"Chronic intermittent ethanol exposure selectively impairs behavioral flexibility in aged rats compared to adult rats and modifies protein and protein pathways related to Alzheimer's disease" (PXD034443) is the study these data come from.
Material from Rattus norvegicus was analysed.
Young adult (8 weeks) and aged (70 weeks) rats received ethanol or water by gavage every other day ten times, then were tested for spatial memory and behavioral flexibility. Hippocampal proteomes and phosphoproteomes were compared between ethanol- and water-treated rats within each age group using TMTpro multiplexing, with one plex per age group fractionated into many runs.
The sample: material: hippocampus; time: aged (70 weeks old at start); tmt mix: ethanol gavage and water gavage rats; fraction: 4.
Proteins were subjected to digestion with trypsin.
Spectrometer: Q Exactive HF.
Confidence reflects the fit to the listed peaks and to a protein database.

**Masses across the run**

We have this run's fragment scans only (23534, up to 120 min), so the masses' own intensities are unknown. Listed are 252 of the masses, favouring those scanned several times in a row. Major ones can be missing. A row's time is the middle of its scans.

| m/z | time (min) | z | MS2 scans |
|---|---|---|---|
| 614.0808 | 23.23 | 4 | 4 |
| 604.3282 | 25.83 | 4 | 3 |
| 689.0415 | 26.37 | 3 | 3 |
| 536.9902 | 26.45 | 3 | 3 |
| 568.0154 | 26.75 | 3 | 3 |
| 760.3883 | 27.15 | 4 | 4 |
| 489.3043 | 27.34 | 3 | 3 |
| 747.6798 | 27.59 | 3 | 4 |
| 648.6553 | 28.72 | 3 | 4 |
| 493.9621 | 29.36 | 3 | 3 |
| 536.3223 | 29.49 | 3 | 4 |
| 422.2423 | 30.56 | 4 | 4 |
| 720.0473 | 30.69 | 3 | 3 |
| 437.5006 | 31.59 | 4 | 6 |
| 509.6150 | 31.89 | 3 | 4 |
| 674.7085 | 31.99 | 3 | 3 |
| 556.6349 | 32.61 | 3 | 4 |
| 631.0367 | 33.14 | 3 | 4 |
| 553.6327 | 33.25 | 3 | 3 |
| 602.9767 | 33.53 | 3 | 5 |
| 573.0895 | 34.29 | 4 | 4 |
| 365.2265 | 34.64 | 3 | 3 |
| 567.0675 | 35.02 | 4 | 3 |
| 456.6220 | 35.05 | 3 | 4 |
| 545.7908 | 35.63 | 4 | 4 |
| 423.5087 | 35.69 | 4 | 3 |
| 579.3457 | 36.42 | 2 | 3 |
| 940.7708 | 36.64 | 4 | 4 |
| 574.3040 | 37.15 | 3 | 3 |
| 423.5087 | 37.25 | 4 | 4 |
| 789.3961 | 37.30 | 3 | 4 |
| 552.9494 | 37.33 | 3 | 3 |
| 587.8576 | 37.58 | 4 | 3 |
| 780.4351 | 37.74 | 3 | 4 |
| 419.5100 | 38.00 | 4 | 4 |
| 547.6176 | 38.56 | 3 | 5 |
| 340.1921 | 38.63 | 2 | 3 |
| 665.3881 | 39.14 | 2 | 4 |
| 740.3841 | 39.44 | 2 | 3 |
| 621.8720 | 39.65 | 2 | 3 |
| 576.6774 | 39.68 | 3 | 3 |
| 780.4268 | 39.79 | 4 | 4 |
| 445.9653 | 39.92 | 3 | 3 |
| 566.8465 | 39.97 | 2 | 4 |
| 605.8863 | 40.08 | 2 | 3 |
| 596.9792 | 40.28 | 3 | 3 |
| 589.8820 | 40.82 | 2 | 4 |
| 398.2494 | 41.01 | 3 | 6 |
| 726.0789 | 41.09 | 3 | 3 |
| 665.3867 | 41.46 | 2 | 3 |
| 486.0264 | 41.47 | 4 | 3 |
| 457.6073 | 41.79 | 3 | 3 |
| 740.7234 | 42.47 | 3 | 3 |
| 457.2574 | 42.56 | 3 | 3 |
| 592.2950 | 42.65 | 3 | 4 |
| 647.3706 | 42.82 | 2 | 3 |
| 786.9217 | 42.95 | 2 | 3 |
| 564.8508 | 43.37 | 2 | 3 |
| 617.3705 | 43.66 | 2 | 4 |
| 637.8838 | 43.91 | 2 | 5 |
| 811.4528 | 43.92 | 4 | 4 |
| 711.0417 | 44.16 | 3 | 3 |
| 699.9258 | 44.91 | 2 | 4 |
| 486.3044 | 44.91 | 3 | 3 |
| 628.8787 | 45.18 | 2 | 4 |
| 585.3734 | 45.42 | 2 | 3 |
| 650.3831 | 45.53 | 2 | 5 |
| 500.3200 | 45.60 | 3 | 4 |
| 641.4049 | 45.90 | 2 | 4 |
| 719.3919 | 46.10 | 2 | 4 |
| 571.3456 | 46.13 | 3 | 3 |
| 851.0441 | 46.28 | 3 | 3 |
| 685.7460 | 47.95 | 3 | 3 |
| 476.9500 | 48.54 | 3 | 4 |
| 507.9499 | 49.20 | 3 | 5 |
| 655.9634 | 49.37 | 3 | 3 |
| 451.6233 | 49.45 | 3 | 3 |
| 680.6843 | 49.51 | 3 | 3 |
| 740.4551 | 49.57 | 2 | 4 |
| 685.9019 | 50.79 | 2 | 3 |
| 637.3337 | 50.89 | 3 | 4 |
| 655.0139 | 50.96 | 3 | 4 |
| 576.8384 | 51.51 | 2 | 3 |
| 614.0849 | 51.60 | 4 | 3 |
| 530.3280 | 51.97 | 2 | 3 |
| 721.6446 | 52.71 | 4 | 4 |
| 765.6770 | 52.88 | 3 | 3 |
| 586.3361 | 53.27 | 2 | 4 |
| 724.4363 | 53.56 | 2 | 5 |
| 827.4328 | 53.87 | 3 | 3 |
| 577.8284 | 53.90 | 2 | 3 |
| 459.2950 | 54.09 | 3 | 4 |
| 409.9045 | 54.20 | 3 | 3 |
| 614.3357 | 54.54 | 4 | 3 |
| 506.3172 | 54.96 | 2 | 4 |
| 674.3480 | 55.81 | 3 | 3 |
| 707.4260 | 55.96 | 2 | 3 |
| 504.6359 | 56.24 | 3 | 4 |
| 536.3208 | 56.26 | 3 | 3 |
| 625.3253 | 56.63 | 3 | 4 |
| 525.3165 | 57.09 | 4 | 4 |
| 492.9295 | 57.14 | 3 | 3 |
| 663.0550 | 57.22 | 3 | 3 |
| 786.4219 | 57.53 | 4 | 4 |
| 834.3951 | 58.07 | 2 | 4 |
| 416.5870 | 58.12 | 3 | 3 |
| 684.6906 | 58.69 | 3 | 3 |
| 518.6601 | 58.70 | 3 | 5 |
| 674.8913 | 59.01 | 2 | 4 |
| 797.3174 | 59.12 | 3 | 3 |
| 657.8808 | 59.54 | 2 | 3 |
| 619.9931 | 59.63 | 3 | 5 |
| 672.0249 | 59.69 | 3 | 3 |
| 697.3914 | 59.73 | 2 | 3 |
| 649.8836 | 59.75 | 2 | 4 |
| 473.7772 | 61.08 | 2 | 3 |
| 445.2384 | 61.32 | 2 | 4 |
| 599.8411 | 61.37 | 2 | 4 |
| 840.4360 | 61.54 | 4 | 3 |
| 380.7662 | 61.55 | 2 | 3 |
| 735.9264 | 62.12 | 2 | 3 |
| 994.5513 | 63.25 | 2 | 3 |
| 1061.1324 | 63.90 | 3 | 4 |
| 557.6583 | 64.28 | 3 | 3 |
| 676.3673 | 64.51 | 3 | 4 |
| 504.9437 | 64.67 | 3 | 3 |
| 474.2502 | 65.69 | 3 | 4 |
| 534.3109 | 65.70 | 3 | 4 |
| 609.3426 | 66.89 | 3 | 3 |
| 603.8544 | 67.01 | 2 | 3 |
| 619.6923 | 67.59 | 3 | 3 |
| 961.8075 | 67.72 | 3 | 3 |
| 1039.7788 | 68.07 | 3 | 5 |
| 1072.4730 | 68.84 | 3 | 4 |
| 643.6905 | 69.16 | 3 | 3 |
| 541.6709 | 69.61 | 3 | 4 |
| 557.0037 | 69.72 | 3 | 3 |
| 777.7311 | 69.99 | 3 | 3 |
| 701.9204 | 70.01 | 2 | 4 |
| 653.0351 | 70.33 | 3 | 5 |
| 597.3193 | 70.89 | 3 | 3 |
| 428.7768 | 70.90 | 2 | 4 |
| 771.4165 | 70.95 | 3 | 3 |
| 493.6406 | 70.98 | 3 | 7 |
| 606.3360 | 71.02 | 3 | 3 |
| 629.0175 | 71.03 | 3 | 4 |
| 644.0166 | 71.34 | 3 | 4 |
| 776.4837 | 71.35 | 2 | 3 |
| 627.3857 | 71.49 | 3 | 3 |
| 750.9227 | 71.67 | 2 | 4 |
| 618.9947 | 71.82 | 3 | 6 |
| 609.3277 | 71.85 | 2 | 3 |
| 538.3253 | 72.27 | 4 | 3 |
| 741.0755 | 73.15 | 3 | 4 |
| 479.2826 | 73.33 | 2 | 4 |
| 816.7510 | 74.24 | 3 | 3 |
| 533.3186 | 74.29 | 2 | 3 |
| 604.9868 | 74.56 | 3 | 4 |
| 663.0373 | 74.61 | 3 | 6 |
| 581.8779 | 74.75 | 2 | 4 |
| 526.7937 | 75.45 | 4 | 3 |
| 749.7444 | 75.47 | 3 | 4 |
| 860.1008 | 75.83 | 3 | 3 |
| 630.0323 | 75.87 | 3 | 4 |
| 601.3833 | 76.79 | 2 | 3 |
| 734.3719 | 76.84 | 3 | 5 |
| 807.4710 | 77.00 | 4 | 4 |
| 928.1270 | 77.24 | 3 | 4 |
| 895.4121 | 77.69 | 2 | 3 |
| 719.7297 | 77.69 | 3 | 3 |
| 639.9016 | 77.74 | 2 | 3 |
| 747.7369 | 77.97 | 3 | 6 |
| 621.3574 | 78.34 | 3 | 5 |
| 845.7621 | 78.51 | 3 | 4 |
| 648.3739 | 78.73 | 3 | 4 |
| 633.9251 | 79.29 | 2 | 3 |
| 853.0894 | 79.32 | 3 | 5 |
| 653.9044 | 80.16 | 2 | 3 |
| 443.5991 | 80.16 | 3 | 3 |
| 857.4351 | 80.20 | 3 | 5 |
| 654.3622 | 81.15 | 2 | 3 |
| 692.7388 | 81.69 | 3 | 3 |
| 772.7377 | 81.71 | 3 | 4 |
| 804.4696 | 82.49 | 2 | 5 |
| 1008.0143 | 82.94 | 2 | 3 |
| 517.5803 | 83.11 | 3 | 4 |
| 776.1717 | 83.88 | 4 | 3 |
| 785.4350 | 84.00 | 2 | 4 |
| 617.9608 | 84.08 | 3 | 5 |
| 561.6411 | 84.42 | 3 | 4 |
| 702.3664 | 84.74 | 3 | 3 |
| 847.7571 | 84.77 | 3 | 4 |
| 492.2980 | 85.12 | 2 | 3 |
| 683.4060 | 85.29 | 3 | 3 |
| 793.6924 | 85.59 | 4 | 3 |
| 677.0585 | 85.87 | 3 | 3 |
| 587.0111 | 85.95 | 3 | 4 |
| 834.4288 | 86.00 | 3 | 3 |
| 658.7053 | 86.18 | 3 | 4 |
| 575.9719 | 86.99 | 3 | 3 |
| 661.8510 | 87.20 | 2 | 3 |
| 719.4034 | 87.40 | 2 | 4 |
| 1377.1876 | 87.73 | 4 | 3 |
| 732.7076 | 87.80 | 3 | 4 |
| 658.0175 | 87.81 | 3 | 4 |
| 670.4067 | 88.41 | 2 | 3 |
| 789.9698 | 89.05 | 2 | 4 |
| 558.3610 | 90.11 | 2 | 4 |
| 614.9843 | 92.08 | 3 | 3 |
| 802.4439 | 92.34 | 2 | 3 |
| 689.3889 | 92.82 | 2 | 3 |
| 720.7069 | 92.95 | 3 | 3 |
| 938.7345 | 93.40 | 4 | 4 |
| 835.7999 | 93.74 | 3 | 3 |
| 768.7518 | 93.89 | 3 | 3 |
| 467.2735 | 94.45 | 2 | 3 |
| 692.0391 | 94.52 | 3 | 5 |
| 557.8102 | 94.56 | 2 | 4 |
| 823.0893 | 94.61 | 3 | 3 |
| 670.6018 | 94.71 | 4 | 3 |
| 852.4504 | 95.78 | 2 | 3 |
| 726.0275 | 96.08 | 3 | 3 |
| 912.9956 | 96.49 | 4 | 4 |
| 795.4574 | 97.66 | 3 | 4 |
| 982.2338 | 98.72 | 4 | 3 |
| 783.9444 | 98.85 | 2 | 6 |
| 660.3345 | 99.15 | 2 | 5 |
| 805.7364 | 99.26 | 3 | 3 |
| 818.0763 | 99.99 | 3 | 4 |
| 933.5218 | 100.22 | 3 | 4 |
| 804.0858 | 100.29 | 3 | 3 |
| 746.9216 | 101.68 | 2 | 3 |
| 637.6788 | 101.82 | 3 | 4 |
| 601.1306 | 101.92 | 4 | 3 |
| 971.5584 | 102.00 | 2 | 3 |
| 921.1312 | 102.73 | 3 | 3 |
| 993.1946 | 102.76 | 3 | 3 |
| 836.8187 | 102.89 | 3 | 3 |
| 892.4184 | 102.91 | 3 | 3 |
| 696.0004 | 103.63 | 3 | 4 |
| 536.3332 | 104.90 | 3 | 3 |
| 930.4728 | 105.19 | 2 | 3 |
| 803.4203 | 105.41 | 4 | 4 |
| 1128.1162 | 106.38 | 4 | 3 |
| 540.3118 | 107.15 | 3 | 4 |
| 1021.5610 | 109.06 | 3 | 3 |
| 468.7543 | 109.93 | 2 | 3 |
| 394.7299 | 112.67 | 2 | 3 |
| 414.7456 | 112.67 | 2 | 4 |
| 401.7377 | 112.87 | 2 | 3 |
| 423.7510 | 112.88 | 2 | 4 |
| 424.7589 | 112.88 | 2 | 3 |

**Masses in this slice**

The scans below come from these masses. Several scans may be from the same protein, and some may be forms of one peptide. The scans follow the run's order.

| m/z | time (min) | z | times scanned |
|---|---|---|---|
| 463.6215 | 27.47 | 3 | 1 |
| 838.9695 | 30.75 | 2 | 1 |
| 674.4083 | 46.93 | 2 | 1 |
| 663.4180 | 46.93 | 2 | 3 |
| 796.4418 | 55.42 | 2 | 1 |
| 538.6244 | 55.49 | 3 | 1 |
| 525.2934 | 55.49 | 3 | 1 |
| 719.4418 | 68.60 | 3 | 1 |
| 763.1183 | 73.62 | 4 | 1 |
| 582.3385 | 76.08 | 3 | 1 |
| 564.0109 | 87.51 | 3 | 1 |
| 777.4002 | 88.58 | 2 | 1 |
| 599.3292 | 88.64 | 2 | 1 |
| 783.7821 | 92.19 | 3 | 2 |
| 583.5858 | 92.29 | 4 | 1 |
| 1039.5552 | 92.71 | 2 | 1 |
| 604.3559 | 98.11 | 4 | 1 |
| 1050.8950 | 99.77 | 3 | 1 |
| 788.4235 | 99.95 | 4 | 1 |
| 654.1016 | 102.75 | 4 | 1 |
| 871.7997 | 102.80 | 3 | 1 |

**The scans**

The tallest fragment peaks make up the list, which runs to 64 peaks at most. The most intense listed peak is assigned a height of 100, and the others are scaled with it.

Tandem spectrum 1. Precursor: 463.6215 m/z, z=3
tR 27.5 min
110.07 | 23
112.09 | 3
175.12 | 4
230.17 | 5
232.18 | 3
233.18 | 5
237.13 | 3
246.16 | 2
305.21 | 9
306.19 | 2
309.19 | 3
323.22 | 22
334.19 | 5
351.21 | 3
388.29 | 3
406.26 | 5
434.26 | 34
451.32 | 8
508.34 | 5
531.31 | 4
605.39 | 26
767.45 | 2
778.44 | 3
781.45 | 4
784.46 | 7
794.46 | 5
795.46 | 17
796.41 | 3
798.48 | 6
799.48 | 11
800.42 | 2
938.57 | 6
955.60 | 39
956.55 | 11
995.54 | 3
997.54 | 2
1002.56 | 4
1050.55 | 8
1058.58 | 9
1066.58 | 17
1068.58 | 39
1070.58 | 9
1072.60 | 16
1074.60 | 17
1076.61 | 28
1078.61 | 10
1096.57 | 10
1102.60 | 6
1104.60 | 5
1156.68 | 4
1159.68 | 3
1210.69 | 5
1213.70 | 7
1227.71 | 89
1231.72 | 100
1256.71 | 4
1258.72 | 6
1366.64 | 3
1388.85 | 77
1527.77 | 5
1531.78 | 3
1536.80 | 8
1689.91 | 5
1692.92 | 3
Peptide call: (tmtpro)-EPPRPGK(tmtpro), fairly high
Fragment matches: 451.32: y1; 508.34: y2; 605.39: y3; 955.60: y6; 434.26: b1; 531.31: b2; 784.46: b4; 938.57: y6-17; 406.26: a1; 1388.85: p; 112.09: imm(R-17); 305.21: tag ion

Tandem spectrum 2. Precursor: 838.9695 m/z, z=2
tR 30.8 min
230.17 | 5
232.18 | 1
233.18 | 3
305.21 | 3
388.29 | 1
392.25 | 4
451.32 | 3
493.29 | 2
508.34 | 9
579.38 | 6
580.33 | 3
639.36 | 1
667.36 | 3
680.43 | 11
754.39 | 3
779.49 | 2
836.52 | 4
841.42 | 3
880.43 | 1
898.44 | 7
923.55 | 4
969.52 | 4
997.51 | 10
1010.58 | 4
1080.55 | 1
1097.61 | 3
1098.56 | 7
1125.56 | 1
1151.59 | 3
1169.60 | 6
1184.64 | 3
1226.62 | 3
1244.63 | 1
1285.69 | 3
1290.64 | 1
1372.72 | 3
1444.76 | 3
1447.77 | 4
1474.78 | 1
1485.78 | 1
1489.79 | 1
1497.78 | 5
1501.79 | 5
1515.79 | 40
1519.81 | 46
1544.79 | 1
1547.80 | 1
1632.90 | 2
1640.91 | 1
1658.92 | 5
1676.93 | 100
Peptide call: (tmtpro)-STSSSSGVTAGK(tmtpro), high
Fragment matches: 451.32: y1; 508.34: y2; 579.38: y3; 680.43: y4; 779.49: y5; 836.52: y6; 923.55: y7; 1010.58: y8; 1097.61: y9; 1184.64: y10; 1285.69: y11; 392.25: b1; 493.29: b2; 580.33: b3; 667.36: b4; 754.39: b5; 841.42: b6; 898.44: b7; 997.51: b8; 1098.56: b9; 1169.60: b10; 1226.62: b11; 880.43: b7-18; 1080.55: b9-18; 1151.59: b10-18; 639.36: a4; 969.52: a8; 1676.93: p; 305.21: tag ion

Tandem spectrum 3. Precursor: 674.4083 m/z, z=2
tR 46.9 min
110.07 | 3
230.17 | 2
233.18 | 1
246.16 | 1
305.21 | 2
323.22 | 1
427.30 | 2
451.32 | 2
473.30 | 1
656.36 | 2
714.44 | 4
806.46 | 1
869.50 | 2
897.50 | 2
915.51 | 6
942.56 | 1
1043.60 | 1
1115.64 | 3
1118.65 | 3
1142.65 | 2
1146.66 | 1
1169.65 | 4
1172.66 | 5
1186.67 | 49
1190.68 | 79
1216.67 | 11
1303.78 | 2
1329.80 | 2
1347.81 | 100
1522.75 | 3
Peptide call: (tmtpro)-TVEGALK(tmtpro) and a sodium ion in place of a proton (+21.982 Da), position not fixed by the fragments, low
Fragment matches: 451.32: y1; 942.56: y6; 656.36: b3; 897.50: b6; 869.50: a6; 1347.81: p; 305.21: tag ion

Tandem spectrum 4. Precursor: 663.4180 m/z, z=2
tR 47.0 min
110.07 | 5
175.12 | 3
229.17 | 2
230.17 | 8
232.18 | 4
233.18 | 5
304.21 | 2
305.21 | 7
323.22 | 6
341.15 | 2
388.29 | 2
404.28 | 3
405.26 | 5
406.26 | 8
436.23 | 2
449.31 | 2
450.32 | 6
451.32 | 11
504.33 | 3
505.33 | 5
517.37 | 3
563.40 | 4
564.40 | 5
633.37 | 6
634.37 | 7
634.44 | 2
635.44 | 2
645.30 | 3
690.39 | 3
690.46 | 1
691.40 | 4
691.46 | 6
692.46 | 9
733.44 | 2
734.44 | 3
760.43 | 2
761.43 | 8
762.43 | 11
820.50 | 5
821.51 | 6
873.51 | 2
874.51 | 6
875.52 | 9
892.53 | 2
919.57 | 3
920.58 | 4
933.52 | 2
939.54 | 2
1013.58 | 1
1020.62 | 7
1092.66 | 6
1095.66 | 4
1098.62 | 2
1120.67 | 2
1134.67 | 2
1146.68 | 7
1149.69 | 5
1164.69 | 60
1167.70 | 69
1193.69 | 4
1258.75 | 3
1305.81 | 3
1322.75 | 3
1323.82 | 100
Peptide call: (tmtpro)-TVEGALK(tmtpro), high
Fragment matches: 451.32: y1; 564.40: y2; 635.44: y3; 692.46: y4; 821.51: y5; 920.58: y6; 406.26: b1; 505.33: b2; 634.37: b3; 691.40: b4; 762.43: b5; 875.52: b6; 734.44: a5; 305.21: tag ion

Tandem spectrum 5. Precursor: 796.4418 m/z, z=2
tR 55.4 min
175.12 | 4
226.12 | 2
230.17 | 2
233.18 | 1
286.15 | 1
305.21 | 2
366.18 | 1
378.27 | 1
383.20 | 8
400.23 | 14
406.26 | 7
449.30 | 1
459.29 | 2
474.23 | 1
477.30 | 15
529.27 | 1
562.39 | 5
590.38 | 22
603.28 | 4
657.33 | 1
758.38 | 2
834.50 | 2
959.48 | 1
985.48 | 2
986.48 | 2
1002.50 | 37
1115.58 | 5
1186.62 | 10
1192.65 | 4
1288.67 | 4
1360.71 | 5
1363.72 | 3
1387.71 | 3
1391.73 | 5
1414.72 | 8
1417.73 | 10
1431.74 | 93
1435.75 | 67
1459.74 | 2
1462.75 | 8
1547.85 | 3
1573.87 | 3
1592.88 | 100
Peptide call: (tmtpro)-TAIPFTQEPQR, high
Fragment matches: 175.12: y1; 400.23: y3; 529.27: y4; 657.33: y5; 758.38: y6; 1002.50: y8; 1115.58: y9; 1186.62: y10; 406.26: b1; 477.30: b2; 590.38: b3; 834.50: b5; 1192.65: b8; 286.15: y2-17; 383.20: y3-17; 985.48: y8-17; 459.29: b2-18; 378.27: a1; 449.30: a2; 562.39: a3; 474.23: int PFTQ; 603.28: int PFTQE; 305.21: tag ion

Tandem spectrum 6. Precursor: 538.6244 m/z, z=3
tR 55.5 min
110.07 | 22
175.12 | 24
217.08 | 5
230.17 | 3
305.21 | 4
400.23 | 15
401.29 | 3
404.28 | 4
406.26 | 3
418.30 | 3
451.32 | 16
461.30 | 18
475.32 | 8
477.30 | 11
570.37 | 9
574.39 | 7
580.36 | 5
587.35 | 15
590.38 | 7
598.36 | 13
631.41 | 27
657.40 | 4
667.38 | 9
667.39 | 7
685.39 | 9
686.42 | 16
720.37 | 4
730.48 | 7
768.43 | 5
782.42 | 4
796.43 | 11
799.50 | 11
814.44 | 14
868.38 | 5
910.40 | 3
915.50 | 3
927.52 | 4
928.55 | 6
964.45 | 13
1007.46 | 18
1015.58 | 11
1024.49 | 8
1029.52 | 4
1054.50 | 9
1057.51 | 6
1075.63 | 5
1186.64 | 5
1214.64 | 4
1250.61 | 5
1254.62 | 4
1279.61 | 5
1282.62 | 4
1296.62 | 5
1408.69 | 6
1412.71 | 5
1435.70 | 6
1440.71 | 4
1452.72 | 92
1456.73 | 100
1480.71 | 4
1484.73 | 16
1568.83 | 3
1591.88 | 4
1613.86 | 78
Peptide call: (tmtpro)-TAIPFTQEPQR with a sodium ion in place of a proton (+21.982 Da) (unlocalised), low
Fragment matches: 175.12: y1; 400.23: y3; 1024.49: y8; 406.26: b1; 477.30: b2; 590.38: b3; 1214.64: b8; 910.40: y7-17; 1007.46: y8-17; 1186.64: a8; 1613.86: p; 305.21: tag ion

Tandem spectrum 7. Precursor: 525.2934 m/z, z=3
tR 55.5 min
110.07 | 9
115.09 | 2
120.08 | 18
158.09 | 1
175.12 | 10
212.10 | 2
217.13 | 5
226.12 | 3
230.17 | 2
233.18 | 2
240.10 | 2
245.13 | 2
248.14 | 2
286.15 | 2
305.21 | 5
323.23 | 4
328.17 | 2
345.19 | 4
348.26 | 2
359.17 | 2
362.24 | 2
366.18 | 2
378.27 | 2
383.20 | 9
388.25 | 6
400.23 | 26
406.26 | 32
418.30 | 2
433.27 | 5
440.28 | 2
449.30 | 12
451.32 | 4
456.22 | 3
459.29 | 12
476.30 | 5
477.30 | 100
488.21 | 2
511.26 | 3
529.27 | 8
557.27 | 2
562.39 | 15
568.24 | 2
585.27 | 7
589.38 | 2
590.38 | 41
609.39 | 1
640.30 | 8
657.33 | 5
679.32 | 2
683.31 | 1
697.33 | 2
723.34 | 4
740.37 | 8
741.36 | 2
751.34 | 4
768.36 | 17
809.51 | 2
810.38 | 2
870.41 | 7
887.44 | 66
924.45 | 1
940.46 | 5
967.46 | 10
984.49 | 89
Against scan 5, this peptide measures about 18.01 Da lighter. Recurring here: that scan's b1, b2, b3, y1, y3, y4 and y5. Shifted by that mass: that scan's y6 to 740.37, y8 to 984.49.
Peptide call: (tmtpro)-TAIPFT(-h2o)QEPQR, fairly high
Fragment matches: 175.12: y1; 400.23: y3; 529.27: y4; 657.33: y5; 740.37: y6; 887.44: y7; 984.49: y8; 406.26: b1; 477.30: b2; 590.38: b3; 158.09: y1-17; 286.15: y2-17; 383.20: y3-17; 511.26: y4-18; 640.30: y5-17; 723.34: y6-17; 870.41: y7-17; 967.46: y8-17; 459.29: b2-18; 378.27: a1; 449.30: a2; 562.39: a3; 212.10: int T(-h2o)Q; 217.13: int PF-28; 226.12: int PQ; 245.13: int PF; 328.17: int PFT(-h2o); 359.17: int FT(-h2o)Q; 456.22: int PFT(-h2o)Q; 488.21: int FT(-h2o)QE; 585.27: int PFT(-h2o)QE; 120.08: imm(F); 305.21: tag ion

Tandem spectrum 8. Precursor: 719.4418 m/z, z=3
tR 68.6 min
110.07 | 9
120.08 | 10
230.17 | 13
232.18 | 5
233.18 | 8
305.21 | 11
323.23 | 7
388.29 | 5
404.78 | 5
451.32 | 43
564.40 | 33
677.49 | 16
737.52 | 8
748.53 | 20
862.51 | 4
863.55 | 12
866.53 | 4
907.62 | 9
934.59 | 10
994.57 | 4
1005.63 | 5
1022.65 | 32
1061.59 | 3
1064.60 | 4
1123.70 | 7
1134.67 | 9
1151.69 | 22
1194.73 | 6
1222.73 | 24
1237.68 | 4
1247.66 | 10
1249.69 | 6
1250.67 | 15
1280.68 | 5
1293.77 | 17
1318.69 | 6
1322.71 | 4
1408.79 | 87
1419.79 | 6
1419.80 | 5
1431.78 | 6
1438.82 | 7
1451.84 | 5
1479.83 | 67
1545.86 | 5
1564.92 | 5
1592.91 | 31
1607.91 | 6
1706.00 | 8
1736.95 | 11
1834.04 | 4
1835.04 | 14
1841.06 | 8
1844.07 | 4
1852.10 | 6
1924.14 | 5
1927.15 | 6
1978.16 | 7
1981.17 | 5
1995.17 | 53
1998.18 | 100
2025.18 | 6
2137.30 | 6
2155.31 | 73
Peptide call: (tmtpro)-K(tmtpro)AVDEAADALLK(tmtpro), high
Fragment matches: 451.32: y1; 564.40: y2; 677.49: y3; 748.53: y4; 863.55: y5; 934.59: y6; 1005.63: y7; 1134.67: y8; 1249.69: y9; 1419.80: y11; 737.52: b1; 404.78: b2^2; 907.62: b3; 1022.65: b4; 1151.69: b5; 1222.73: b6; 1293.77: b7; 1408.79: b8; 1479.83: b9; 1592.91: b10; 1706.00: b11; 1123.70: a5; 1194.73: a6; 1451.84: a9; 1564.92: a10; 305.21: tag ion

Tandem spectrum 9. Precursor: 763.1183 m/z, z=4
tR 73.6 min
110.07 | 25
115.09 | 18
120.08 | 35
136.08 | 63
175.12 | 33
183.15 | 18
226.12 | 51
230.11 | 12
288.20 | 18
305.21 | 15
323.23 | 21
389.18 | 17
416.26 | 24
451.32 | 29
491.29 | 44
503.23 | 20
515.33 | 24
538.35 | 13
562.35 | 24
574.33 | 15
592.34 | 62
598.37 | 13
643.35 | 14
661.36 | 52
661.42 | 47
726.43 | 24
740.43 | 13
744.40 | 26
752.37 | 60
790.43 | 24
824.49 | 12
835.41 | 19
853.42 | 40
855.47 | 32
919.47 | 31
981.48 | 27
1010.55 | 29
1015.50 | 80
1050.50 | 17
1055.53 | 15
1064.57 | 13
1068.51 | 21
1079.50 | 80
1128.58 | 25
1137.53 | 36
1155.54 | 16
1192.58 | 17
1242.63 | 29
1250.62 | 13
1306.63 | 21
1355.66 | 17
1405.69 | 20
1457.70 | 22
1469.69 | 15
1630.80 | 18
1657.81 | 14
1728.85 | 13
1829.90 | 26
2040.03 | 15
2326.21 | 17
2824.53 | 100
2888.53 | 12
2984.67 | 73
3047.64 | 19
Peptide call: (tmtpro)-WTC(cam)TQSSISPQYNIC(cam)EQM(ox)VQIR, high
Fragment matches: 175.12: y1; 288.20: y2; 416.26: y3; 515.33: y4; 790.43: y6; 919.47: y7; 1079.50: y8; 1192.58: y9; 1306.63: y10; 1469.69: y11; 491.29: b1; 592.34: b2; 752.37: b3; 853.42: b4; 981.48: b5; 1068.51: b6; 1155.54: b7; 1355.66: b9; 598.37: y5-64; 726.43: y6-64; 855.47: y7-64; 1015.50: y8-64; 1128.58: y9-64; 1242.63: y10-64; 1405.69: y11-64; 1630.80: y13-64; 574.33: b2-18; 835.41: b4-18; 1050.50: b6-18; 1137.53: b7-18; 1250.62: b8-18; 226.12: int PQ; 230.11: int TQ; 389.18: int PQY; 503.23: int PQYN; 136.08: imm(Y); 305.21: tag ion

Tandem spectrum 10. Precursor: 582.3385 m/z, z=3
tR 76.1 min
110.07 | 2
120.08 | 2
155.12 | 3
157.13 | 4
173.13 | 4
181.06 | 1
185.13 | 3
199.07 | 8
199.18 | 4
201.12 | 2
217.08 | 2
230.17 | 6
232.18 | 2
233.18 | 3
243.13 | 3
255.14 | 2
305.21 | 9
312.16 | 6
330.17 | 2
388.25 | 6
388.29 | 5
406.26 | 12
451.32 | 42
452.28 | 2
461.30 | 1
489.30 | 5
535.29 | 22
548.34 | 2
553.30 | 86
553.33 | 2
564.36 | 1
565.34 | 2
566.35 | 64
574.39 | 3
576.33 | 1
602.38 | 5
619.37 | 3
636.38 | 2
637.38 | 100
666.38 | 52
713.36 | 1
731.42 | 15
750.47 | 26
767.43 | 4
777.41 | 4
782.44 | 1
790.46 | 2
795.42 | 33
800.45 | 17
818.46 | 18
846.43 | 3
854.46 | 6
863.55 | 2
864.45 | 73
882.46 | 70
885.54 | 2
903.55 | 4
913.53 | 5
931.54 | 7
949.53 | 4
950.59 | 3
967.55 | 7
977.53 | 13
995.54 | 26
Peptide call: (tmtpro)-TM(ox)LESLIADK(tmtpro), high
Fragment matches: 451.32: y1; 566.35: y2; 637.38: y3; 750.47: y4; 863.55: y5; 950.59: y6; 406.26: b1; 553.30: b2; 666.38: b3; 795.42: b4; 882.46: b5; 995.54: b6; 548.34: y2-18; 619.37: y3-18; 489.30: b2-64; 535.29: b2-18; 602.38: b3-64; 731.42: b4-64; 777.41: b4-18; 818.46: b5-64; 864.45: b5-18; 931.54: b6-64; 977.53: b6-18; 767.43: a4; 854.46: a5; 967.55: a6; 576.33: p-18^3; 157.13: int IA-28; 173.13: int SL-28; 185.13: int IA; 199.07: int ES-18; 201.12: int SL; 217.08: int ES; 243.13: int LE; 312.16: int LES-18; 330.17: int LES; 305.21: tag ion

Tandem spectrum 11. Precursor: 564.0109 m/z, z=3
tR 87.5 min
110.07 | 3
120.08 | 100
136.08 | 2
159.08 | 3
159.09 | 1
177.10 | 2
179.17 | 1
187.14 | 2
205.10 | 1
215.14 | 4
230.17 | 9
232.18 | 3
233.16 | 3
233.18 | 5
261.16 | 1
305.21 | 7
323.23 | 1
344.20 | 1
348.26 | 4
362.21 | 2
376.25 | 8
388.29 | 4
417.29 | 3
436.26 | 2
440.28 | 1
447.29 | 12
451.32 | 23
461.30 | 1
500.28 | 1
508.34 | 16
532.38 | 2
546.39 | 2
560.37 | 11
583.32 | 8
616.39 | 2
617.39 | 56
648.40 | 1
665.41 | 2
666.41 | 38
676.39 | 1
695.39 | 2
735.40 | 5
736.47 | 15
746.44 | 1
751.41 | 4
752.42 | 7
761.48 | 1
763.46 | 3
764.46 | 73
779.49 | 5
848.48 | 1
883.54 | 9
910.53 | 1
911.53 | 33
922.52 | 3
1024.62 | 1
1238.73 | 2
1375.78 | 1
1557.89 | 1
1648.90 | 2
Peptide call: (tmtpro)-AAIGFFITGGK(tmtpro), high
Fragment matches: 451.32: y1; 508.34: y2; 666.41: y4; 779.49: y5; 376.25: b1; 447.29: b2; 560.37: b3; 617.39: b4; 764.46: b5; 911.53: b6; 1024.62: b7; 648.40: y4-18; 761.48: y5-18; 348.26: a1; 532.38: a3; 736.47: a5; 883.54: a6; 159.08: int TG; 177.10: int GF-28; 187.14: int IT-28; 205.10: int GF; 215.14: int IT; 233.16: int FI-28; 261.16: int FI; 344.20: int FIT-18; 362.21: int FIT; 120.08: imm(F); 305.21: tag ion

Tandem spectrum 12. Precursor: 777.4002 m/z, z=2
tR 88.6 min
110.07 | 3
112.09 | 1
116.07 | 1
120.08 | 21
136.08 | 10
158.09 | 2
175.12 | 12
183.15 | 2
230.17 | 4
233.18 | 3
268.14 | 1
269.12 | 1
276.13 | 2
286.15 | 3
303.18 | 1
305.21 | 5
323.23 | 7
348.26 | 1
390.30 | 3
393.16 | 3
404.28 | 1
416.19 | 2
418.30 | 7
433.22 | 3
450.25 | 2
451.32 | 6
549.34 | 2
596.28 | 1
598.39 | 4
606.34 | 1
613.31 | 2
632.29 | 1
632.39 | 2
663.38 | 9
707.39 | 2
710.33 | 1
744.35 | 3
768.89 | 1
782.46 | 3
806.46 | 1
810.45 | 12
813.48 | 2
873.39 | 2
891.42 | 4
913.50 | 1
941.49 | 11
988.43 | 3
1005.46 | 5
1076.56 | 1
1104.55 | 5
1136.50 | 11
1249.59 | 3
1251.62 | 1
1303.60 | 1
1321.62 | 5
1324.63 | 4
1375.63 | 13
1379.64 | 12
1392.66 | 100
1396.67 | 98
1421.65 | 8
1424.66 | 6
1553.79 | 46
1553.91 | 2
Peptide call: (tmtpro)-LMNFMYFQR, high
Fragment matches: 175.12: y1; 303.18: y2; 450.25: y3; 613.31: y4; 744.35: y5; 891.42: y6; 1005.46: y7; 1136.50: y8; 418.30: b1; 549.34: b2; 663.38: b3; 810.45: b4; 941.49: b5; 1104.55: b6; 1251.62: b7; 158.09: y1-17; 286.15: y2-17; 433.22: y3-17; 596.28: y4-17; 988.43: y7-17; 390.30: a1; 782.46: a4; 913.50: a5; 1076.56: a6; 768.89: p-17^2; 1553.79: p; 393.16: int MNF; 112.09: imm(R-17); 120.08: imm(F); 136.08: imm(Y); 305.21: tag ion

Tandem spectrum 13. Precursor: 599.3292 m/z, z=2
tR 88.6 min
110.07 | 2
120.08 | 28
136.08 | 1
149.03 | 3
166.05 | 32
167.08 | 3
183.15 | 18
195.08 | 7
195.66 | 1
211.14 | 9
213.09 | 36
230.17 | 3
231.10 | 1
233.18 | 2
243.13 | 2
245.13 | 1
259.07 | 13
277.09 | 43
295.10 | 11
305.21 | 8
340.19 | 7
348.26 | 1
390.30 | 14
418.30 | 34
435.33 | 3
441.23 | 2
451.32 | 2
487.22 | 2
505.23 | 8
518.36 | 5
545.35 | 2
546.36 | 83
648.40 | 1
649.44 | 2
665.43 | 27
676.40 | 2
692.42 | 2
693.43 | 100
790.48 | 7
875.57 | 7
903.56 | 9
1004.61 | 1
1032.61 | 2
Peptide call: (tmtpro)-IQFPIEM(ox), high
Fragment matches: 166.05: y1; 295.10: y2; 505.23: y4; 418.30: b1; 546.36: b2; 693.43: b3; 790.48: b4; 903.56: b5; 1032.61: b6; 231.10: y2-64; 277.09: y2-18; 441.23: y4-64; 487.22: y4-18; 676.40: b3-17; 390.30: a1; 518.36: a2; 665.43: a3; 875.57: a5; 1004.61: a6; 183.15: int PI-28; 211.14: int PI; 243.13: int IE; 245.13: int FP; 340.19: int PIE; 120.08: imm(F); 305.21: tag ion

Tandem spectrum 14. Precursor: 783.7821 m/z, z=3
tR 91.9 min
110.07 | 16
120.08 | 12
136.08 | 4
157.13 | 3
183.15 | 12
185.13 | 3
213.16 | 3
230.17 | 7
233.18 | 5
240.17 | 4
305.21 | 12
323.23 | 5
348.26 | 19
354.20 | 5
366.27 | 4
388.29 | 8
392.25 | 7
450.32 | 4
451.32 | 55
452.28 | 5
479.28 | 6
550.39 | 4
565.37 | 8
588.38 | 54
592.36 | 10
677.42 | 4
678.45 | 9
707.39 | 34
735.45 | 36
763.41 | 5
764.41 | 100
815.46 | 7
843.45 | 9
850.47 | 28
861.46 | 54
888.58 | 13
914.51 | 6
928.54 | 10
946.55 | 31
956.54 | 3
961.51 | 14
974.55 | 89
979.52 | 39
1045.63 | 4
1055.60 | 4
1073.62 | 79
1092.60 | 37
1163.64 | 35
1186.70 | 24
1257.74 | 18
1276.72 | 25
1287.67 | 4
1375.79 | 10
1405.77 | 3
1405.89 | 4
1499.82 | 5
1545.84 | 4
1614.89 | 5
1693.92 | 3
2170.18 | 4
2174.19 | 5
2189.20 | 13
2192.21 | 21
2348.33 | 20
Peptide call: (tmtpro)-SSLDGPIVLAIEDFHK(tmtpro), high
Fragment matches: 451.32: y1; 588.38: y2; 735.45: y3; 850.47: y4; 979.52: y5; 1092.60: y6; 1163.64: y7; 1276.72: y8; 1375.79: y9; 392.25: b1; 479.28: b2; 592.36: b3; 707.39: b4; 764.41: b5; 861.46: b6; 974.55: b7; 1073.62: b8; 1186.70: b9; 1257.74: b10; 1614.89: b13; 961.51: y5-18; 843.45: b6-18; 956.54: b7-18; 1055.60: b8-18; 946.55: a7; 1045.63: a8; 157.13: int LA-28; 185.13: int LA; 213.16: int IV; 110.07: imm(H); 120.08: imm(F); 305.21: tag ion

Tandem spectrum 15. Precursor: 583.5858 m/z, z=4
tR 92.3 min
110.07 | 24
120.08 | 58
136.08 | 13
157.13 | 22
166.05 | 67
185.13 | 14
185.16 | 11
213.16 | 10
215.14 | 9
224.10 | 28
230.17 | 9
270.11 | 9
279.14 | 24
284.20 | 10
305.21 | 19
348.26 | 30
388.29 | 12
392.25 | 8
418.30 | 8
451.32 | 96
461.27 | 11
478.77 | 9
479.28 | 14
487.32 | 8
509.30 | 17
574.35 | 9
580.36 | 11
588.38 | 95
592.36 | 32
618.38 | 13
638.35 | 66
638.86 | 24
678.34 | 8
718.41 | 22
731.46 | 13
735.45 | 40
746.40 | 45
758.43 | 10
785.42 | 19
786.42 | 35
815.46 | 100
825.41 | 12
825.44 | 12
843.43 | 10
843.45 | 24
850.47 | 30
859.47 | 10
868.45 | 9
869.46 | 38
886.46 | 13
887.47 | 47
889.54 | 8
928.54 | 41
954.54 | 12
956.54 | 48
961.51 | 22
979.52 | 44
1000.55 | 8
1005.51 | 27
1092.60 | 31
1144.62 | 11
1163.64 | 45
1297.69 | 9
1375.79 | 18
Relative to scan 14, this peptide measures about 18.01 Da lighter. Shared peaks include scan 14's y1, y2, y3, y4, y5, y6, y7 and y9. Shifted by that mass: that scan's b5 to 746.40, b6 to 843.45, b7 to 956.54.
Peptide call: (tmtpro)-SSLD(-h2o)GPIVLAIEDFHK(tmtpro), fairly high
Fragment matches: 451.32: y1; 588.38: y2; 735.45: y3; 850.47: y4; 979.52: y5; 1092.60: y6; 1163.64: y7; 638.86: y8^2; 1375.79: y9; 392.25: b1; 479.28: b2; 592.36: b3; 746.40: b5; 843.45: b6; 956.54: b7; 961.51: y5-18; 461.27: b2-18; 574.35: b3-18; 825.44: b6-18; 718.41: a5; 815.46: a6; 928.54: a7; 157.13: int LA-28; 185.13: int LA; 185.16: int IV-28; 213.16: int IV; 284.20: int VLA; 110.07: imm(H); 120.08: imm(F); 305.21: tag ion

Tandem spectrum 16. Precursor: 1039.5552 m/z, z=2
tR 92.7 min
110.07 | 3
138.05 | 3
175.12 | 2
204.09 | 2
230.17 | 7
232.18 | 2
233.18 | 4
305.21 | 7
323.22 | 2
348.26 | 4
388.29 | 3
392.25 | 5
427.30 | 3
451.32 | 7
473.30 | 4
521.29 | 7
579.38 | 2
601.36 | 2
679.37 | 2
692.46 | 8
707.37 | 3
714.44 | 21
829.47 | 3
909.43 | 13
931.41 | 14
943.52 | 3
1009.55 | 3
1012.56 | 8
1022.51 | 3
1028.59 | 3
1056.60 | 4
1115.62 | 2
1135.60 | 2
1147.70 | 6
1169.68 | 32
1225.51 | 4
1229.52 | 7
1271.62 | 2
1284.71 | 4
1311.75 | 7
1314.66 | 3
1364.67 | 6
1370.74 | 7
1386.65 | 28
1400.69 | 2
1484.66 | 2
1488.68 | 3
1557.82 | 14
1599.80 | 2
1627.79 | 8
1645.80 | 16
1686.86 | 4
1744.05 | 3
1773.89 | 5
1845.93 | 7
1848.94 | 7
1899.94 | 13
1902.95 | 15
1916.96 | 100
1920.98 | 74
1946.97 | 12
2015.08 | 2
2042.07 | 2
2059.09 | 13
Peptide call: no reliable match

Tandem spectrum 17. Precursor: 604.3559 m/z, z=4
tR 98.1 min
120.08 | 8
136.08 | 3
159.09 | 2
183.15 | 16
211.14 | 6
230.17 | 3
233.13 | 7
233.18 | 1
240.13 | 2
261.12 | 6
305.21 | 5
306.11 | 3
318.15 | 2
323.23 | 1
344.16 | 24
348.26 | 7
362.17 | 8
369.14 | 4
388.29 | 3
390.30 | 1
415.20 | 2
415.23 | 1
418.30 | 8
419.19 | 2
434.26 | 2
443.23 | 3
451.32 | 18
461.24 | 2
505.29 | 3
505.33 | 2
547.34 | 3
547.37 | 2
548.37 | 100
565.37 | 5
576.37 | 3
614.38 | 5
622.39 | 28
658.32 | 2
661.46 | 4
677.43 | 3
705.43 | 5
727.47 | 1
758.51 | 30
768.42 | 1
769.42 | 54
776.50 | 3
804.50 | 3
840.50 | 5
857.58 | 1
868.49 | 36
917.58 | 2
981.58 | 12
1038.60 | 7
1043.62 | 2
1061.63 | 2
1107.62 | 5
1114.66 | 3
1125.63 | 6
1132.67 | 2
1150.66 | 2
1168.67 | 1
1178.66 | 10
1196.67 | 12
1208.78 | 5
Peptide call: (tmtpro)-LFGM(ox)VLGSAPYTVPLPK(tmtpro), high
Fragment matches: 451.32: y1; 548.37: y2; 661.46: y3; 758.51: y4; 857.58: y5; 418.30: b1; 565.37: b2; 622.39: b3; 769.42: b4; 868.49: b5; 981.58: b6; 1038.60: b7; 1125.63: b8; 1196.67: b9; 705.43: b4-64; 804.50: b5-64; 917.58: b6-64; 1061.63: b8-64; 1107.62: b8-18; 1132.67: b9-64; 1178.66: b9-18; 390.30: a1; 840.50: a5; 1168.67: a9; 183.15: int PL-28; 211.14: int PL; 233.13: int PY-28; 261.12: int PY; 344.16: int PYT-18; 362.17: int PYT; 419.19: int SAPY; 461.24: int PYTV; 120.08: imm(F); 136.08: imm(Y); 305.21: tag ion

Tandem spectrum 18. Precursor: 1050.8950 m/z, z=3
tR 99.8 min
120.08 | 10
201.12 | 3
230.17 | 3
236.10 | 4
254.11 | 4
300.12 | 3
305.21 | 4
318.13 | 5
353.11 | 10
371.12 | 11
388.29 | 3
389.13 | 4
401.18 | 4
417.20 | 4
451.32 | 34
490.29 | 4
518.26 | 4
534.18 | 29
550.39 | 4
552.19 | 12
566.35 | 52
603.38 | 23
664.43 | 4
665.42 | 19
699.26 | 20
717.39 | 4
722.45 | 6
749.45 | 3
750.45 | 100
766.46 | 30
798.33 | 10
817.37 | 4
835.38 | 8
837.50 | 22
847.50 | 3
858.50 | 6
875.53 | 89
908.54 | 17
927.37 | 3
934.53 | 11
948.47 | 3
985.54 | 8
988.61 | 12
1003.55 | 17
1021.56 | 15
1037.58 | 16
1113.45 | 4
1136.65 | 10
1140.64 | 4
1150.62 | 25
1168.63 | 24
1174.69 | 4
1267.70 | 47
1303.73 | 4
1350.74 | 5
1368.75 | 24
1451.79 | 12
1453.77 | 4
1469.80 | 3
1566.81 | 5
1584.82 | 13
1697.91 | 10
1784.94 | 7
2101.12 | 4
Peptide call: (tmtpro)-GAGLFPSSFVTTDLSTEVEAATVDK(tmtpro), high
Fragment matches: 451.32: y1; 566.35: y2; 665.42: y3; 766.46: y4; 837.50: y5; 908.54: y6; 1037.58: y7; 1136.65: y8; 1453.77: y11; 490.29: b3; 603.38: b4; 750.45: b5; 847.50: b6; 934.53: b7; 1021.56: b8; 1168.63: b9; 1267.70: b10; 1368.75: b11; 1469.80: b12; 1584.82: b13; 1697.91: b14; 1784.94: b15; 1003.55: b8-18; 1150.62: b9-18; 1350.74: b11-18; 1451.79: b12-18; 1566.81: b13-18; 722.45: a5; 1140.64: a9; 201.12: int VT; 300.12: int TTD-18; 318.13: int TTD; 417.20: int VTTD; 518.26: int PSSFV; 120.08: imm(F); 305.21: tag ion

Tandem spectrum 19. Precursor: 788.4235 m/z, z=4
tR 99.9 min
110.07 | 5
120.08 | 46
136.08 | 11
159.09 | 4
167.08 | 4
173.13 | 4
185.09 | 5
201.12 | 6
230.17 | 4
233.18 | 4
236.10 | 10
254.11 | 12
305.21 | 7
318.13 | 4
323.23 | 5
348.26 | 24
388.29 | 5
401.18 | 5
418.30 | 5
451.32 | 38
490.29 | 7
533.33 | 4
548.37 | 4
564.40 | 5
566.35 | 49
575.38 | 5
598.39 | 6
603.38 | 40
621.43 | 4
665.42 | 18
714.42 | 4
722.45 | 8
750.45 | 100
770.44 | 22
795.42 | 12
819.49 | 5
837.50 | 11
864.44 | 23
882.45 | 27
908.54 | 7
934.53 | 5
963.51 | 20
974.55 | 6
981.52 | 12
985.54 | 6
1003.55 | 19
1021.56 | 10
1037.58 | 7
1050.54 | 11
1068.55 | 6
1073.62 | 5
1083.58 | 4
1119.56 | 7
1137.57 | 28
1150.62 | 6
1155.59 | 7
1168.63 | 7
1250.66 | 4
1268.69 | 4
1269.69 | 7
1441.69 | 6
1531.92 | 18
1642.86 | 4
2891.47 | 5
The same neutral mass as scan 18, at another charge and at about the same time. The peaks in common include scan 18's b8, b9, y1, y2, y3, y5, y6 and y7.
Peptide call: (tmtpro)-GAGLFPSSFVTTDLSTEVEAATVDK(tmtpro), high
Fragment matches: 451.32: y1; 566.35: y2; 665.42: y3; 837.50: y5; 908.54: y6; 1037.58: y7; 490.29: b3; 603.38: b4; 750.45: b5; 934.53: b7; 1021.56: b8; 1168.63: b9; 819.49: y5-18; 1003.55: b8-18; 1150.62: b9-18; 575.38: a4; 722.45: a5; 167.08: int PS-18; 173.13: int VT-28; 185.09: int PS; 201.12: int VT; 318.13: int TTD; 120.08: imm(F); 305.21: tag ion

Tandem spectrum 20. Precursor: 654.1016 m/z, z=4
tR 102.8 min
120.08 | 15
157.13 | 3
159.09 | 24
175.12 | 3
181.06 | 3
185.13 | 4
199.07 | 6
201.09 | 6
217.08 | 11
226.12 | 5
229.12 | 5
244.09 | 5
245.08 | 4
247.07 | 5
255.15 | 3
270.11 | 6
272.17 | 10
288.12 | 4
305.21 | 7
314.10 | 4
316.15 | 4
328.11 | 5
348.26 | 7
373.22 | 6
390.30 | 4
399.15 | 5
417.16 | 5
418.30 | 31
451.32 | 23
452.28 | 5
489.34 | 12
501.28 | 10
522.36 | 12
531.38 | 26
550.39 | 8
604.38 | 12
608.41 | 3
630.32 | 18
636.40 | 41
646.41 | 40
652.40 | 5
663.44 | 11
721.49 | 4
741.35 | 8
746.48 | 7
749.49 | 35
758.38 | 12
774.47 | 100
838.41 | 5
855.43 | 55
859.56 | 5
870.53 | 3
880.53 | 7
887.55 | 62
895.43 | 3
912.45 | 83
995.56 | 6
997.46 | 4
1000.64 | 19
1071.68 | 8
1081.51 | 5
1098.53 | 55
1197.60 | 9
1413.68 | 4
Peptide call: (tmtpro)-LLDQLLAESEVWGPQEQTPR, high
Fragment matches: 175.12: y1; 272.17: y2; 373.22: y3; 501.28: y4; 630.32: y5; 758.38: y6; 855.43: y7; 912.45: y8; 1098.53: y9; 1197.60: y10; 1413.68: y12; 418.30: b1; 531.38: b2; 646.41: b3; 774.47: b4; 887.55: b5; 1000.64: b6; 1071.68: b7; 255.15: y2-17; 741.35: y6-17; 838.41: y7-17; 895.43: y8-17; 1081.51: y9-17; 870.53: b5-17; 390.30: a1; 746.48: a4; 859.56: a5; 157.13: int LA-28; 185.13: int LA; 199.07: int ES-18; 201.09: int AE; 217.08: int ES; 226.12: int PQ; 229.12: int LD; 244.09: int DQ; 270.11: int AES-18; 288.12: int AES; 316.15: int SEV; 417.16: int AESE; 159.09: imm(W); 305.21: tag ion

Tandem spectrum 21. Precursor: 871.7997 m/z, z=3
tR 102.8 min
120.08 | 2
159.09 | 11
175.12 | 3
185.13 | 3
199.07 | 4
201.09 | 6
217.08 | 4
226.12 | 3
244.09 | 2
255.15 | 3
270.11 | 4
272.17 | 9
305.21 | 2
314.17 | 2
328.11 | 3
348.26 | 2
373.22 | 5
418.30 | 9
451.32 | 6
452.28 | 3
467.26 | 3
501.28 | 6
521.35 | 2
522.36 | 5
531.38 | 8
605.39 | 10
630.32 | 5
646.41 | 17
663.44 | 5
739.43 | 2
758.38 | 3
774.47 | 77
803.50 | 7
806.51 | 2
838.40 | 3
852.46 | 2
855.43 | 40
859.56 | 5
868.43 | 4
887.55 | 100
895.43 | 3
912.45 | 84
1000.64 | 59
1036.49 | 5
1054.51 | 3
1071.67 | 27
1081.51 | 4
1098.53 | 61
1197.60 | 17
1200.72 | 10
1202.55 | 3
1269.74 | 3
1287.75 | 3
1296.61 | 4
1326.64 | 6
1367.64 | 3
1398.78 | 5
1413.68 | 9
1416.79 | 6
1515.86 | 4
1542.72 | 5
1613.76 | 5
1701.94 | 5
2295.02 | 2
The same neutral mass as scan 20, in a different charge state and at about the same time. Recurring here: that scan's y4, y5, y6, y7, y8, y9, y10 and y12.
Peptide call: (tmtpro)-LLDQLLAESEVWGPQEQTPR, high
Fragment matches: 175.12: y1; 272.17: y2; 373.22: y3; 501.28: y4; 630.32: y5; 758.38: y6; 855.43: y7; 912.45: y8; 1098.53: y9; 1197.60: y10; 1326.64: y11; 1413.68: y12; 1542.72: y13; 1613.76: y14; 418.30: b1; 531.38: b2; 646.41: b3; 774.47: b4; 887.55: b5; 1000.64: b6; 1071.67: b7; 1200.72: b8; 1287.75: b9; 1416.79: b10; 1515.86: b11; 1701.94: b12; 255.15: y2-17; 838.40: y7-17; 895.43: y8-17; 1081.51: y9-17; 1269.74: b9-18; 1398.78: b10-18; 859.56: a5; 185.13: int LA; 199.07: int ES-18; 201.09: int AE; 217.08: int ES; 226.12: int PQ; 244.09: int DQ; 314.17: int LAE; 159.09: imm(W); 305.21: tag ion

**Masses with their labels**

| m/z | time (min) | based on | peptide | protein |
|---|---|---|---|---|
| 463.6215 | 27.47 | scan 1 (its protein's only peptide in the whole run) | (tmtpro)-EPPRPGK(tmtpro) | Abcf1 (rests on one peptide) |
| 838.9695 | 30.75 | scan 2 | (tmtpro)-STSSSSGVTAGK(tmtpro) | Immt |
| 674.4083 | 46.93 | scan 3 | (tmtpro)-TVEGALK(tmtpro) and a sodium ion in place of a proton (+21.982 Da), position not fixed by the fragments (only a guess) | Immt, if the peptide is right |
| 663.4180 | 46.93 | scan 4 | (tmtpro)-TVEGALK(tmtpro) | Immt |
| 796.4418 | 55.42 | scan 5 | (tmtpro)-TAIPFTQEPQR | Cyfip2 |
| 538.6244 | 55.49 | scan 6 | (tmtpro)-TAIPFTQEPQR and a sodium ion in place of a proton (+21.982 Da), position not fixed by the fragments (only a guess) | Cyfip2, if the peptide is right |
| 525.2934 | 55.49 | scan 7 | (tmtpro)-TAIPFT(-h2o)QEPQR | Cyfip2 |
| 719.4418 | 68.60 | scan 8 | (tmtpro)-K(tmtpro)AVDEAADALLK(tmtpro) | Immt |
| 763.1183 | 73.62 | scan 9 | (tmtpro)-WTC(cam)TQSSISPQYNIC(cam)EQM(ox)VQIR | Cyfip2 |
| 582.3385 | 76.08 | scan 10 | (tmtpro)-TM(ox)LESLIADK(tmtpro) | Cyfip2 |
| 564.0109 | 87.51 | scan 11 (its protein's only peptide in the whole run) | (tmtpro)-AAIGFFITGGK(tmtpro) | Focad (rests on one peptide) |
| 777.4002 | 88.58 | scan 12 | (tmtpro)-LMNFMYFQR | a variant or close relative of Cyfip2 |
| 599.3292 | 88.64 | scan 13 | (tmtpro)-IQFPIEM(ox) | Cyfip2 |
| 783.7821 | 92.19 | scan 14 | (tmtpro)-SSLDGPIVLAIEDFHK(tmtpro) | Cyfip2 |
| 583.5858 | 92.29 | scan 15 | (tmtpro)-SSLD(-h2o)GPIVLAIEDFHK(tmtpro) | Cyfip2 |
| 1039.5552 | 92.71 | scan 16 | unassigned | - |
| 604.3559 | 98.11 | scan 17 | (tmtpro)-LFGM(ox)VLGSAPYTVPLPK(tmtpro) | Immt |
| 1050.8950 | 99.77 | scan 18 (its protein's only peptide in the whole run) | (tmtpro)-GAGLFPSSFVTTDLSTEVEAATVDK(tmtpro) | Stam2 (rests on one peptide) |
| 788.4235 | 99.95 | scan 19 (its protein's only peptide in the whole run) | (tmtpro)-GAGLFPSSFVTTDLSTEVEAATVDK(tmtpro) | Stam2 (rests on one peptide) |
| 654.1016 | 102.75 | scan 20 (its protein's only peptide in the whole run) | (tmtpro)-LLDQLLAESEVWGPQEQTPR | Cys1 (rests on one peptide) |
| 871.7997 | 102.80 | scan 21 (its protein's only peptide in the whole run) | (tmtpro)-LLDQLLAESEVWGPQEQTPR | Cys1 (rests on one peptide) |

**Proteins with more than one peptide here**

- Scans 2, 4, 8 and 17: 4 peptides of MICOS complex subunit Mic60 (Immt, Q3KR86). These scans cover residues 34-45, 85-101, 228-234 and 238-249 of its 609 residues. Scan 3 may belong here too.
- Scans 5, 7, 9, 10, 12, 13, 14 and 15: 6 peptides of Cytoplasmic FMR1-interacting protein (Cyfip2, A0A0G2JT63) or of its close relatives. Scan 6 may belong here too.